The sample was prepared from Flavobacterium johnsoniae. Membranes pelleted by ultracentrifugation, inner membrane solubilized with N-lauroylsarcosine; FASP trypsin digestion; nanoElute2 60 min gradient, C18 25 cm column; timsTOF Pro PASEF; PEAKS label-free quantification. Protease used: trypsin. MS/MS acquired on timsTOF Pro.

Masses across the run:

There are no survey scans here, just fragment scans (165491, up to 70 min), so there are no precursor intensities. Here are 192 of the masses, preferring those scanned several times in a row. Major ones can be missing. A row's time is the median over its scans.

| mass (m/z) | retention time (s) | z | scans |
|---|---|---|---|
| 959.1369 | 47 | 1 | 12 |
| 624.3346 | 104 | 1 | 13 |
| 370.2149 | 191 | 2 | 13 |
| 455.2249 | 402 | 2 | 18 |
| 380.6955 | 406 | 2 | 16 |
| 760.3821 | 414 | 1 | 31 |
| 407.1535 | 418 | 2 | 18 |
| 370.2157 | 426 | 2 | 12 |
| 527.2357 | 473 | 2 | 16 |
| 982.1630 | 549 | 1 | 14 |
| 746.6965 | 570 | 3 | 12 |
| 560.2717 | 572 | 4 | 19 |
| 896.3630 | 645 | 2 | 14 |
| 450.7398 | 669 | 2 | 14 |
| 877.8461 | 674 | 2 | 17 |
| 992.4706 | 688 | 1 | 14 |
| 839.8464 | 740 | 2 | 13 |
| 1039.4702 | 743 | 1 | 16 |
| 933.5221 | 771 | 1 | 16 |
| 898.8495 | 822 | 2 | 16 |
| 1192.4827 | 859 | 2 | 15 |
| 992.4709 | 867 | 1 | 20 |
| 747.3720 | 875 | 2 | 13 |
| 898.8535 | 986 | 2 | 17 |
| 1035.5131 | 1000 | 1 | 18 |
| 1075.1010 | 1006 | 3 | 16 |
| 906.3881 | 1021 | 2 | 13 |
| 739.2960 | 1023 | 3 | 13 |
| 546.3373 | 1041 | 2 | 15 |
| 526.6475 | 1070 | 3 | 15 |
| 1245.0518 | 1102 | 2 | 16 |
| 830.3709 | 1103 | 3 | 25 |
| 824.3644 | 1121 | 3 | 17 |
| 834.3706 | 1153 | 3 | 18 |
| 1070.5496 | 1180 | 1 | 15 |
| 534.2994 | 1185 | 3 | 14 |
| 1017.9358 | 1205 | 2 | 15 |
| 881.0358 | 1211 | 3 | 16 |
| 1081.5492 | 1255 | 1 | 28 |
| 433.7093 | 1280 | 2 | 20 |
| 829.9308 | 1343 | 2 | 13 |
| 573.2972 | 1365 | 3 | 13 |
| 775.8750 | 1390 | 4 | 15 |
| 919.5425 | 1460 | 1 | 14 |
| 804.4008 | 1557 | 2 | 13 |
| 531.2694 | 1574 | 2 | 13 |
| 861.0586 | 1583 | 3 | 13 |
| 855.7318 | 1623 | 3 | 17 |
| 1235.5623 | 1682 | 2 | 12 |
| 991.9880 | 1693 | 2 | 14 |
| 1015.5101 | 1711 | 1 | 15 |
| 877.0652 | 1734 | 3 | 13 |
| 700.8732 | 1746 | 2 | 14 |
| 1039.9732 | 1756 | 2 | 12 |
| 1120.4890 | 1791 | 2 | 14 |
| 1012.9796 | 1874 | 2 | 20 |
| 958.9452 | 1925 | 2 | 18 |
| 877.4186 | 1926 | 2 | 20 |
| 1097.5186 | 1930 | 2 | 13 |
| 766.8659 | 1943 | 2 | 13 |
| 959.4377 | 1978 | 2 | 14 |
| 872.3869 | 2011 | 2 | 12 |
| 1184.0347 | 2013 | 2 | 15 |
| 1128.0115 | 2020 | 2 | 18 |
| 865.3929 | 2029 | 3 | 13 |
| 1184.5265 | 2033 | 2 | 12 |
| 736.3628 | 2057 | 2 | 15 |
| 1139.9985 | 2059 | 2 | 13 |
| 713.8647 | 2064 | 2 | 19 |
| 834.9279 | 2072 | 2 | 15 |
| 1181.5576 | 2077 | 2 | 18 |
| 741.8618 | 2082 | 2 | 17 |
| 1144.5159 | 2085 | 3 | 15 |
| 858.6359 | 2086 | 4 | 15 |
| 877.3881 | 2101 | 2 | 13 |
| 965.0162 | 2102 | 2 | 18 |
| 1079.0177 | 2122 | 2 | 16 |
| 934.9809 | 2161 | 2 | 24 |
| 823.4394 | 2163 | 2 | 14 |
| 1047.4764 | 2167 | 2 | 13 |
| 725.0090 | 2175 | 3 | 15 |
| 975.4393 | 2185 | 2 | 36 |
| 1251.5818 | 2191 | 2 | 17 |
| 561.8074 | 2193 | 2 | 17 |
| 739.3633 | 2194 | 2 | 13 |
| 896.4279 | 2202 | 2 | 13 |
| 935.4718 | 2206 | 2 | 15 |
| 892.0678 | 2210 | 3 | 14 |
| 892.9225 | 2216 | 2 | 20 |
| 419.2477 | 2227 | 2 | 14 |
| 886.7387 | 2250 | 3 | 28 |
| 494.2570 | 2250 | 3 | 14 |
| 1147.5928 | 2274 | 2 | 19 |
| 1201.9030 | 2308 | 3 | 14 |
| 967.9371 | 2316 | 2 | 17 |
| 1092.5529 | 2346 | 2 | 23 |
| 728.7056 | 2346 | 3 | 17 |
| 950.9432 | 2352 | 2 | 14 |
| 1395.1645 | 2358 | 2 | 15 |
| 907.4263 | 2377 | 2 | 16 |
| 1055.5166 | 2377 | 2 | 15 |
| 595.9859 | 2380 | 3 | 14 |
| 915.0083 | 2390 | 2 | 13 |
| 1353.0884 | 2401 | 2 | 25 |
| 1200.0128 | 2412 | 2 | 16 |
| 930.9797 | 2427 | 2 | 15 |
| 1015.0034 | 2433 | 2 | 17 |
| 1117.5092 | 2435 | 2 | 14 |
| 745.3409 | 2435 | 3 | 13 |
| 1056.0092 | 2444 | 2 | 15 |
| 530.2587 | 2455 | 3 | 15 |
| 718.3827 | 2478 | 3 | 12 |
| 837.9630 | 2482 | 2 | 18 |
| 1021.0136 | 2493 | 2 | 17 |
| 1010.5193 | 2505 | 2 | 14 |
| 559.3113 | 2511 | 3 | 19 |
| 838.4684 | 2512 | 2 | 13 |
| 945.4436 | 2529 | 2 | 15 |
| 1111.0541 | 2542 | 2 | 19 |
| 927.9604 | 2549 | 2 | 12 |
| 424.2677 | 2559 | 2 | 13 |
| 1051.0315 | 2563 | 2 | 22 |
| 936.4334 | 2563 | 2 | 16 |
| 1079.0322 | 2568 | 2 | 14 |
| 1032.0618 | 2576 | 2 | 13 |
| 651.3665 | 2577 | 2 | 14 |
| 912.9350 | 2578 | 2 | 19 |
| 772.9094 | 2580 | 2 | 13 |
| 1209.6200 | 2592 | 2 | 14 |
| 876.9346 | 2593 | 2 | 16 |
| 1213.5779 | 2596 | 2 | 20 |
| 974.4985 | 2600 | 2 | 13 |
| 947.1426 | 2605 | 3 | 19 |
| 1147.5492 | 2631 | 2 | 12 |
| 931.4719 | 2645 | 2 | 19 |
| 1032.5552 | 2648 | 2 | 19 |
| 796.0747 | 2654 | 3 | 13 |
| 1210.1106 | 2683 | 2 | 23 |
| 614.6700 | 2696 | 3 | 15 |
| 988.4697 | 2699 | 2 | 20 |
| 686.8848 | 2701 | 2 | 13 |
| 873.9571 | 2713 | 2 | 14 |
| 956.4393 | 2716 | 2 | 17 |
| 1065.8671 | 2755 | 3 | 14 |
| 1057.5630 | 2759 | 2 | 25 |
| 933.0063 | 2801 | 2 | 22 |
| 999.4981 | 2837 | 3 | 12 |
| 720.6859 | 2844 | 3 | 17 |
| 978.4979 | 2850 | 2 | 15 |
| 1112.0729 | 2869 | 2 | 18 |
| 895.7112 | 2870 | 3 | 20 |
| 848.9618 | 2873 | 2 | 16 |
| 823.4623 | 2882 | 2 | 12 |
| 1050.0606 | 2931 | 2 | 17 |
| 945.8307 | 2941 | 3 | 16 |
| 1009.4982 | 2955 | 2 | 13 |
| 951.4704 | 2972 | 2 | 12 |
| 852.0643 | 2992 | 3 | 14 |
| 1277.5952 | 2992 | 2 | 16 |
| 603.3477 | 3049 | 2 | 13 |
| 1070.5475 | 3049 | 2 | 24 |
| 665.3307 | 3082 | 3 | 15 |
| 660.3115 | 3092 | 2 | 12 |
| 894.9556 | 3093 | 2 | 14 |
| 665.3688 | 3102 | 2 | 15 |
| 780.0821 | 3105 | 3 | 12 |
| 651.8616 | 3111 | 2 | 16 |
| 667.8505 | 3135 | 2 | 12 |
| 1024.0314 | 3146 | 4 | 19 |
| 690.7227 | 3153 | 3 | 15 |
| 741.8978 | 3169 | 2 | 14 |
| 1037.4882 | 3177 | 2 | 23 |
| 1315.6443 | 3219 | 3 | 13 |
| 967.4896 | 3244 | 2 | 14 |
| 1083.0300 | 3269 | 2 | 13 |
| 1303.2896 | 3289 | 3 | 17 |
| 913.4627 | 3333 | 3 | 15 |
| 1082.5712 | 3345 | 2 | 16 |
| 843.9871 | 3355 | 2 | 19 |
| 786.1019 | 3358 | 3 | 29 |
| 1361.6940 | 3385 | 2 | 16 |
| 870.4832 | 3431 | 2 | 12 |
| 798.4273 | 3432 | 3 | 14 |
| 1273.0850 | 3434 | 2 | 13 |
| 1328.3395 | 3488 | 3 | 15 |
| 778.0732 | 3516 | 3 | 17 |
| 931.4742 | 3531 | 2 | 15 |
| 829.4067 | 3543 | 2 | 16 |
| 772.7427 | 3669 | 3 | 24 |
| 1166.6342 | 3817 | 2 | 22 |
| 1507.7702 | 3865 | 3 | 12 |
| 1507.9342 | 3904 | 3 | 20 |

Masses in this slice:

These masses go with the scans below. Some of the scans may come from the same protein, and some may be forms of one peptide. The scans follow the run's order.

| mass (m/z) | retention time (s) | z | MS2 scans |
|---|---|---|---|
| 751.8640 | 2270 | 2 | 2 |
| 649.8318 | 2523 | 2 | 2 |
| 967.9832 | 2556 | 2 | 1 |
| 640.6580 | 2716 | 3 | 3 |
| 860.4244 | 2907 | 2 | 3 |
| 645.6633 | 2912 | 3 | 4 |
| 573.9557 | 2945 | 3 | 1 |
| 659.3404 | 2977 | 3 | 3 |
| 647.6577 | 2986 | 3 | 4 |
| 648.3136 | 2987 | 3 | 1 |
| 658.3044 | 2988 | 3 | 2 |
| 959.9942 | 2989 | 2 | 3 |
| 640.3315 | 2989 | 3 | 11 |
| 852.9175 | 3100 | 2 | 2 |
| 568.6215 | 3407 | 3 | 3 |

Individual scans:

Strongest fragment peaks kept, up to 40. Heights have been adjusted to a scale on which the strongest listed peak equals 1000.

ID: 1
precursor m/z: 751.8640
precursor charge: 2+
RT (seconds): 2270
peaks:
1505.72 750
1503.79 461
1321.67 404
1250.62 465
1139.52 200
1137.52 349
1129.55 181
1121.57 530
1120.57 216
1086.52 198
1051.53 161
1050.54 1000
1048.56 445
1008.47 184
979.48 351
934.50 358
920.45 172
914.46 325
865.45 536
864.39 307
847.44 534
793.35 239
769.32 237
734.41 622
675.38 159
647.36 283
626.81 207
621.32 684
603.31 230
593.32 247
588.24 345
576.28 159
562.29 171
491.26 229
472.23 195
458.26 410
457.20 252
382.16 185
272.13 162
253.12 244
Peaks accounted for: 253.12 y2; 272.13 internal AAE; 382.16 y3; 458.26 b4; 603.31 b5-H2O; 621.32 b5; 734.41 b6; 769.32 y7; 847.44 b7-H2O; 864.39 y8-H2O; 865.45 b7; 979.48 b8; 1050.54 b9; 1121.57 b10; 1250.62 b11; 1321.67 b12
Plausible peptides: {"SKEIYLMNAAEAY": "very high, 99%"}
From: RagB/SusD domain protein (Fjoh_4558, A5FB66)

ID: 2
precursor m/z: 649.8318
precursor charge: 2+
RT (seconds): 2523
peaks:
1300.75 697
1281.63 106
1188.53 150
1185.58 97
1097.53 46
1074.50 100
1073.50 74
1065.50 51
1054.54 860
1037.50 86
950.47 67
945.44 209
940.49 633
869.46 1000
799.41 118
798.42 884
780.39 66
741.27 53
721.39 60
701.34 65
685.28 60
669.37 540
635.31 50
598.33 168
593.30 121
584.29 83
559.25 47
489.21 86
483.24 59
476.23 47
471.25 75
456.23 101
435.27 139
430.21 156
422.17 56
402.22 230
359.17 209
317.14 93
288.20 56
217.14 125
Peaks accounted for: 217.14 a2; 288.20 y2; 359.17 b3; 402.22 a4; 430.21 b4; 435.27 y3; 483.24 b5-H2O; 584.29 y10-H2O 2+; 593.30 y10 2+; 598.33 y4; 669.37 y5; 701.34 b7; 780.39 y6-H2O; 798.42 y6; 869.46 y7; 940.49 y8; 1037.50 y9-NH3; 1054.54 y9; 1185.58 y10
Plausible peptides: {"LMNAAEAYFLR": "very high, 99%"}
From: RagB/SusD domain protein (Fjoh_4558, A5FB66)

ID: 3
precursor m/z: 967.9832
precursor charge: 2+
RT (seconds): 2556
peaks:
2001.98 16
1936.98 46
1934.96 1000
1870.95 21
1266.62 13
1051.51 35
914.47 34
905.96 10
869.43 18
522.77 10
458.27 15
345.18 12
Peaks accounted for: 345.18 b3; 458.27 b4; 1266.62 b11; 1934.96 prec
Plausible peptides: {"SKEIYLM[+15.9949]NAAEAYFLR": "low, 60%"}
From: RagB/SusD domain protein (Fjoh_4558, A5FB66), if the peptide is right

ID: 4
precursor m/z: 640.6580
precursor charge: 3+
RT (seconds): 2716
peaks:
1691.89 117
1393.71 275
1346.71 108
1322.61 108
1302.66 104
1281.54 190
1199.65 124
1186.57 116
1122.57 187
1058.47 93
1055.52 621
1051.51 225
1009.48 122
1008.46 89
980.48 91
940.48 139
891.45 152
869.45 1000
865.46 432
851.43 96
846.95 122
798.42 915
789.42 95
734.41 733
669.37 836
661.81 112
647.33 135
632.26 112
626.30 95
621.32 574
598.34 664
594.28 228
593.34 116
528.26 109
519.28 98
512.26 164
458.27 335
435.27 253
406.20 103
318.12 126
Against scan 1, this peptide measures about 417.24 Da heavier. The peaks in common include that scan's b4, b5, b6 and b7. Shifted by that mass: scan 1's y7 to 1186.57 (y10 here).
Peaks accounted for: 406.20 internal EIY; 435.27 y3; 458.27 b4; 519.28 internal EIYL; 528.26 y9 2+; 598.34 y4; 621.32 b5; 626.30 b11 2+; 661.81 b12 2+; 669.37 y5; 734.41 b6; 798.42 y6; 851.43 y7-H2O; 865.46 b7; 869.45 y7; 940.48 y8; 980.48 b8; 1051.51 b9; 1055.52 y9; 1122.57 b10; 1186.57 y10; 1322.61 b12
Plausible peptides: {"SKEIYLMN[+0.9840]AAEAYFLR": "very high, 99%"}
From: RagB/SusD domain protein (Fjoh_4558, A5FB66)

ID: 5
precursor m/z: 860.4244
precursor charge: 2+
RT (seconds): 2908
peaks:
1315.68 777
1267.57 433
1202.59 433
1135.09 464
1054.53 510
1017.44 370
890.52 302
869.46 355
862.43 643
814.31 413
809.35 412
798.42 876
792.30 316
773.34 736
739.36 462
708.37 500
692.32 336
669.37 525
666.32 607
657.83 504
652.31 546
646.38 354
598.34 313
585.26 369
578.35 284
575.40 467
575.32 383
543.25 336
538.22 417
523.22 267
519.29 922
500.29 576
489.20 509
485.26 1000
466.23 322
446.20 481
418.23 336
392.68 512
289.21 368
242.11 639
Relative to scan 2, the neutral mass is about 421.19 Da heavier. Shared peaks include scan 2's y4, y5, y6, y7 and y9.
Peaks accounted for: 519.29 b4; 598.34 y4; 657.83 y11 2+; 666.32 b5; 669.37 y5; 739.36 y12 2+; 798.42 y6; 869.46 y7; 1054.53 y9; 1267.57 b11-H2O
Plausible peptides: {"EIYLM[+15.9949]NAAEAYFLR": "very high, 99%"}
From: RagB/SusD domain protein (Fjoh_4558, A5FB66)

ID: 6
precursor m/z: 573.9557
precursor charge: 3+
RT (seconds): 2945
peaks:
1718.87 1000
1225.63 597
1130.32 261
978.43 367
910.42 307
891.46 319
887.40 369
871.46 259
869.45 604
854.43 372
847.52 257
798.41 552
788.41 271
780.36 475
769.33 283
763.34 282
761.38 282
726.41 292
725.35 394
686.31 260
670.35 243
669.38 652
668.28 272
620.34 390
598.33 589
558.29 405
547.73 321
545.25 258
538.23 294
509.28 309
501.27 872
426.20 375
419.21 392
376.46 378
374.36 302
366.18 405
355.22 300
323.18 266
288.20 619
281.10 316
The same neutral mass as scan 5, in a different charge state. The peaks in common include that scan's y4, y5, y6 and y7.
Peaks accounted for: 288.20 y2; 501.27 b4-H2O; 538.23 internal YLM[+15.9949]N; 598.33 y4; 669.38 y5; 763.34 b6-NH3; 780.36 b6; 798.41 y6; 869.45 y7
Plausible peptides: {"EIYLM[+15.9949]NAAEAYFLR": "high, 90%"}
From: RagB/SusD domain protein (Fjoh_4558, A5FB66)

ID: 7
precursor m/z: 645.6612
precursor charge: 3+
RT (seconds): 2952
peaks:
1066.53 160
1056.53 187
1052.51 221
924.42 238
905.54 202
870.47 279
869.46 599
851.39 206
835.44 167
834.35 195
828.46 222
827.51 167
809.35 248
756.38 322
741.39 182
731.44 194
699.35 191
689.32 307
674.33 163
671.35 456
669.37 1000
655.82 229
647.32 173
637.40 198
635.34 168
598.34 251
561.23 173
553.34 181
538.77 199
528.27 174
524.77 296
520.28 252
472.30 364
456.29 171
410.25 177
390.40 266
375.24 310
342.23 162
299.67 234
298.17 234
Relative to scan 6, this peptide measures about 215.12 Da heavier. The peaks in common include that scan's y4, y5 and y7.
Peaks accounted for: 299.67 y4 2+; 524.77 b9-H2O 2+; 598.34 y4; 669.37 y5; 869.46 y7; 1066.53 b9
Plausible peptides: {"SKEIYLM[+15.9949]NAAEAYFLR": "low, 60%"}
From: RagB/SusD domain protein (Fjoh_4558, A5FB66), if the peptide is right

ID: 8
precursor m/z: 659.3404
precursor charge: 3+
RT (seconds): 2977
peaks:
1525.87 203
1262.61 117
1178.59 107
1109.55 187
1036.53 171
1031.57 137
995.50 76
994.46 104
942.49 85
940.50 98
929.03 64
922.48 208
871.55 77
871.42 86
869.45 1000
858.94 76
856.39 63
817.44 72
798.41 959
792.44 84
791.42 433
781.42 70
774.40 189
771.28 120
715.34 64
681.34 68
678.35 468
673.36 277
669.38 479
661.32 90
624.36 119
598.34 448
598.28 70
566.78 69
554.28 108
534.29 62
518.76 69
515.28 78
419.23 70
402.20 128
Relative to scan 4, the neutral mass is about 56.05 Da heavier. Shared peaks include scan 4's y4, y5, y6, y7 and y8. Shifted by that mass: that scan's b8 to 1036.53, b10 to 1178.59.
Peaks accounted for: 402.20 b3; 515.28 b4; 518.76 b8 2+; 554.28 b9 2+; 598.34 y4; 661.32 b5-NH3; 669.38 y5; 678.35 b5; 774.40 b6-NH3; 791.42 b6; 798.41 y6; 869.45 y7; 922.48 b7; 940.50 y8; 1036.53 b8; 1178.59 b10
Plausible peptides: {"SK[+57.0215]EIYLMNAAEAYFLR": "low, 60%", "[+57.0215]-SKEIYLMNAAEAYFLR": "very low, 10%", "SKE[+57.0215]IYLMNAAEAYFLR": "very low, 5%"}
From: RagB/SusD domain protein (Fjoh_4558, A5FB66), if the peptide is right

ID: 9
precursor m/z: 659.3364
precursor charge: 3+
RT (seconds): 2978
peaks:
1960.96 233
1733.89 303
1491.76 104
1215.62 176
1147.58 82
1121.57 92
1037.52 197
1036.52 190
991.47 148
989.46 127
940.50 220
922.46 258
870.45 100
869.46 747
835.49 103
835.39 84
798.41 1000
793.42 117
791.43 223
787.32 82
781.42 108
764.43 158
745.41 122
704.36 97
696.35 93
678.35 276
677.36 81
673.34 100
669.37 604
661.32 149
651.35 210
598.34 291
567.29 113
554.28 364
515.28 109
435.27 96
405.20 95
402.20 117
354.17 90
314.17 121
Against scan 4, this peptide measures about 56.04 Da heavier. Recurring here: scan 4's y3, y4, y5, y6, y7 and y8. Shifted by that mass: scan 4's b8 to 1036.52.
Peaks accounted for: 402.20 b3; 435.27 y3; 515.28 b4; 554.28 b9 2+; 598.34 y4; 661.32 b5-NH3; 669.37 y5; 678.35 b5; 791.43 b6; 798.41 y6; 869.46 y7; 922.46 b7; 940.50 y8; 1036.52 b8; 1037.52 y9-NH3
Plausible peptides: {"SK[+57.0215]EIYLMNAAEAYFLR": "low, 60%", "[+57.0215]-SKEIYLMNAAEAYFLR": "very low, 5%", "SKE[+57.0215]IYLMNAAEAYFLR": "very low, 5%"}
From: RagB/SusD domain protein (Fjoh_4558, A5FB66), if the peptide is right

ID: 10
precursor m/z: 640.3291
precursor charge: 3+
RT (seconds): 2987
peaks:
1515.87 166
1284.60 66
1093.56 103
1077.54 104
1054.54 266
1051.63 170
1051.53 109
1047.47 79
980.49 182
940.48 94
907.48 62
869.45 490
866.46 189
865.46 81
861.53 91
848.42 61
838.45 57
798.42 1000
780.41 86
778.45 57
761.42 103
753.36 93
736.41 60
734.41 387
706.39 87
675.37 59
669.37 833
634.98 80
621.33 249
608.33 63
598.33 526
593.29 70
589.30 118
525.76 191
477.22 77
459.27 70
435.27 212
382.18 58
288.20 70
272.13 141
Relative to scan 4, this peptide measures about 0.99 Da lighter. The peaks in common include scan 4's b6, b7, y3, y4, y5, y6, y7 and y8. Moved by the same mass: scan 4's y9 to 1054.54.
Peaks accounted for: 272.13 internal AAE; 288.20 y2; 382.18 internal AYF; 435.27 y3; 525.76 b9 2+; 593.29 y10 2+; 598.33 y4; 621.33 b5; 669.37 y5; 734.41 b6; 780.41 y6-H2O; 798.42 y6; 848.42 b7-NH3; 865.46 b7; 869.45 y7; 907.48 y15-H2O 2+; 940.48 y8; 1054.54 y9
Plausible peptides: {"SKEIYLMNAAEAYFLR": "very high, 99%"}
From: RagB/SusD domain protein (Fjoh_4558, A5FB66)

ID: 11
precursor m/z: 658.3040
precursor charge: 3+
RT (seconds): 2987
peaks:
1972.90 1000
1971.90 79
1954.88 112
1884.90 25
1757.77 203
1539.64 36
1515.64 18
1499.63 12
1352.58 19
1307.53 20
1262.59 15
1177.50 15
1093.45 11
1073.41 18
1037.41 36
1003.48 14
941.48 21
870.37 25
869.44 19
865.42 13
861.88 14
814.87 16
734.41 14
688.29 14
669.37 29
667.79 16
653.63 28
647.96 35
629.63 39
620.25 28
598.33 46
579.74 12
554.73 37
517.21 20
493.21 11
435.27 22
Relative to scan 10, the neutral mass is about 53.92 Da heavier. The peaks in common include that scan's b6, y3, y4 and y5. Shifted by that mass, divided by the ion's charge: scan 10's y10 2+ to 620.25.
Peaks accounted for: 435.27 y3; 598.33 y4; 620.25 y10 2+; 667.79 y11-H2O 2+; 669.37 y5; 688.29 b12 2+; 734.41 b6; 814.87 y13 2+; 870.37 y14-H2O 2+; 1352.58 y11; 1515.64 y12; 1757.77 y14; 1972.90 prec
Plausible peptides: {"SKEIYLM[+15.9949]NAAEAYFLR with a calcium ion in place of two protons (+37.947 Da); the site is not settled": "high, 90%"}
From: RagB/SusD domain protein (Fjoh_4558, A5FB66)

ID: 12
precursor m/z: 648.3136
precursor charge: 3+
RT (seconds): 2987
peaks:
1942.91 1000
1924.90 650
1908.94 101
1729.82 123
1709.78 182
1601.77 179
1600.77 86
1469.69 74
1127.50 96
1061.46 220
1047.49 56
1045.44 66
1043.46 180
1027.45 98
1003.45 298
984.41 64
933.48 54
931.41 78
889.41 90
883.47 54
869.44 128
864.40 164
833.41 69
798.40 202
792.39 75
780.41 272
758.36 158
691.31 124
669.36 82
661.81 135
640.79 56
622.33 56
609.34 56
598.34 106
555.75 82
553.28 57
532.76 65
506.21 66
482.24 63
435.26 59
Against scan 10, the neutral mass is about 23.95 Da heavier. Recurring here: that scan's y3, y4, y5, y6 and y7. Moved by the same mass: scan 10's b6 to 758.36, b7 to 889.41.
Peaks accounted for: 435.26 y3; 598.34 y4; 669.36 y5; 758.36 b6; 780.41 y6-H2O; 798.40 y6; 864.40 y14 2+; 869.44 y7; 889.41 b7; 1003.45 b8; 1127.50 b10-H2O; 1709.78 y14-H2O; 1942.91 prec
Plausible peptides: {"SKEIYLMNAAEAYFLR + an aluminium ion in place of three protons (+23.958 Da) (site open)": "high, 90%"}
From: RagB/SusD domain protein (Fjoh_4558, A5FB66)

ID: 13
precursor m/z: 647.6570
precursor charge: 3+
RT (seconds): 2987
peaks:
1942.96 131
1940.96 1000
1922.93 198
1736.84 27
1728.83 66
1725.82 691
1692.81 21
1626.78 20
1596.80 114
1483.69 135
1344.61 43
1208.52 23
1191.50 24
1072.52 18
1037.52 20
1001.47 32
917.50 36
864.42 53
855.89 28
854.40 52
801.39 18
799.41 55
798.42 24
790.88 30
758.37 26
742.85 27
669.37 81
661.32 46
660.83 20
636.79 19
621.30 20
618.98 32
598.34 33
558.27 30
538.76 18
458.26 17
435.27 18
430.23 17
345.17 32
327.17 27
Peaks accounted for: nothing assigned
Plausible peptides: no peptide assigned

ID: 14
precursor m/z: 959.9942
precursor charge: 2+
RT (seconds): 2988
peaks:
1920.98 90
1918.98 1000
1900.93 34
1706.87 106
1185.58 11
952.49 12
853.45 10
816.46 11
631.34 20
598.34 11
Peaks accounted for: 598.34 y4; 1185.58 y10; 1918.98 prec
Plausible peptides: {"SKEIYLMNAAEAYFLR": "low, 60%"}
From: RagB/SusD domain protein (Fjoh_4558, A5FB66), if the peptide is right

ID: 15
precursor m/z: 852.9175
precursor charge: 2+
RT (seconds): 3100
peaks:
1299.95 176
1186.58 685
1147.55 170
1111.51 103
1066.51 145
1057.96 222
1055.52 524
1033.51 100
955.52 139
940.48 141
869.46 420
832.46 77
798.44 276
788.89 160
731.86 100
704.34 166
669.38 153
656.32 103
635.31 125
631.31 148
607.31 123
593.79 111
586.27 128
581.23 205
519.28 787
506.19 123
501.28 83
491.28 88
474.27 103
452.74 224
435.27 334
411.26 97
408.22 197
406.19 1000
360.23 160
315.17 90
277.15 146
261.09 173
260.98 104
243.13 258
Against scan 4, this peptide measures about 215.13 Da lighter. Recurring here: scan 4's y3, y5, y7, y8 and y9. Shifted by that mass: that scan's b4 to 243.13 (b2 here), b5 to 406.19 (b3 here), b6 to 519.28 (b4 here).
Peaks accounted for: 243.13 b2; 406.19 b3; 435.27 y3; 501.28 b4-H2O; 519.28 b4; 593.79 y10 2+; 669.38 y5; 731.86 y12 2+; 869.46 y7; 940.48 y8; 1055.52 y9
Plausible peptides: {"EIYLMN[+0.9840]AAEAYFLR": "very high, 99%"}
From: RagB/SusD domain protein (Fjoh_4558, A5FB66)

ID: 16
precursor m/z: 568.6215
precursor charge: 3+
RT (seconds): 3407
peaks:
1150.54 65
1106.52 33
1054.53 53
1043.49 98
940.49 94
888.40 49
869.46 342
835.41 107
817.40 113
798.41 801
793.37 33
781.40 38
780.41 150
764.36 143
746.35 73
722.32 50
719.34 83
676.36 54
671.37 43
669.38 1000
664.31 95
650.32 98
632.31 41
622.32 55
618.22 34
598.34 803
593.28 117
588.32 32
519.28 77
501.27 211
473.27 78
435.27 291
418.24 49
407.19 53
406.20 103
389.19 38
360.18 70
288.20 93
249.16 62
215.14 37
Relative to scan 15, this peptide measures about 0.98 Da lighter. The peaks in common include scan 15's b3, b4, y3, y5, y7 and y8. Moved by the same mass: that scan's y9 to 1054.53.
Peaks accounted for: 215.14 a2; 288.20 y2; 406.20 b3; 418.24 y3-NH3; 435.27 y3; 501.27 b4-H2O; 519.28 b4; 593.28 y10 2+; 598.34 y4; 632.31 b5-H2O; 650.32 b5; 669.38 y5; 746.35 b6-H2O; 764.36 b6; 780.41 y6-H2O; 781.40 y6-NH3; 798.41 y6; 817.40 b7-H2O; 835.41 b7; 869.46 y7; 940.49 y8; 1054.53 y9; 1106.52 b10
Plausible peptides: {"EIYLMNAAEAYFLR": "very high, 99%"}
From: RagB/SusD domain protein (Fjoh_4558, A5FB66)

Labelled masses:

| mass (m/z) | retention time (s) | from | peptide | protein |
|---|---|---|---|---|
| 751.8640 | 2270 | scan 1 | SKEIYLMNAAEAY | RagB/SusD domain protein (A5FB66) |
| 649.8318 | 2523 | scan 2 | LMNAAEAYFLR | RagB/SusD domain protein (A5FB66) |
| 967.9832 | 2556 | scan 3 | SKEIYLM[+15.9949]NAAEAYFLR (uncertain) | RagB/SusD domain protein (A5FB66), if the peptide is right |
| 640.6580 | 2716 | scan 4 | SKEIYLMN[+0.9840]AAEAYFLR | RagB/SusD domain protein (A5FB66) |
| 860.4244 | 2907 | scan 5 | EIYLM[+15.9949]NAAEAYFLR | RagB/SusD domain protein (A5FB66) |
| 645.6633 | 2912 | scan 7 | SKEIYLM[+15.9949]NAAEAYFLR (uncertain) | RagB/SusD domain protein (A5FB66), if the peptide is right |
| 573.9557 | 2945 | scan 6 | EIYLM[+15.9949]NAAEAYFLR | RagB/SusD domain protein (A5FB66) |
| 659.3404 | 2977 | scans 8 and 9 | SK[+57.0215]EIYLMNAAEAYFLR (uncertain) | RagB/SusD domain protein (A5FB66), if the peptide is right |
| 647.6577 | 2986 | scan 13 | unassigned | - |
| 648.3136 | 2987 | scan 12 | SKEIYLMNAAEAYFLR with an aluminium ion in place of three protons (+23.958 Da); the site is not settled | RagB/SusD domain protein (A5FB66) |
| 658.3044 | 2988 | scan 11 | SKEIYLM[+15.9949]NAAEAYFLR with a calcium ion in place of two protons (+37.947 Da) (unlocalised) | RagB/SusD domain protein (A5FB66) |
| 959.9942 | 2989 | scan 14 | SKEIYLMNAAEAYFLR (uncertain) | RagB/SusD domain protein (A5FB66), if the peptide is right |
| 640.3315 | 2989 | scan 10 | SKEIYLMNAAEAYFLR | RagB/SusD domain protein (A5FB66) |
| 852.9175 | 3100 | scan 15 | EIYLMN[+0.9840]AAEAYFLR | RagB/SusD domain protein (A5FB66) |
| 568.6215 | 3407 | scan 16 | EIYLMNAAEAYFLR | RagB/SusD domain protein (A5FB66) |

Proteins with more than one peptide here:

- Scans 1, 2, 4, 5, 6, 10, 11, 12, 15 and 16: 4 peptides of RagB/SusD domain protein (Fjoh_4558, A5FB66). These scans cover residues 342-357 of its 526 residues. Scans 3, 7, 8, 9 and 14 may belong here too.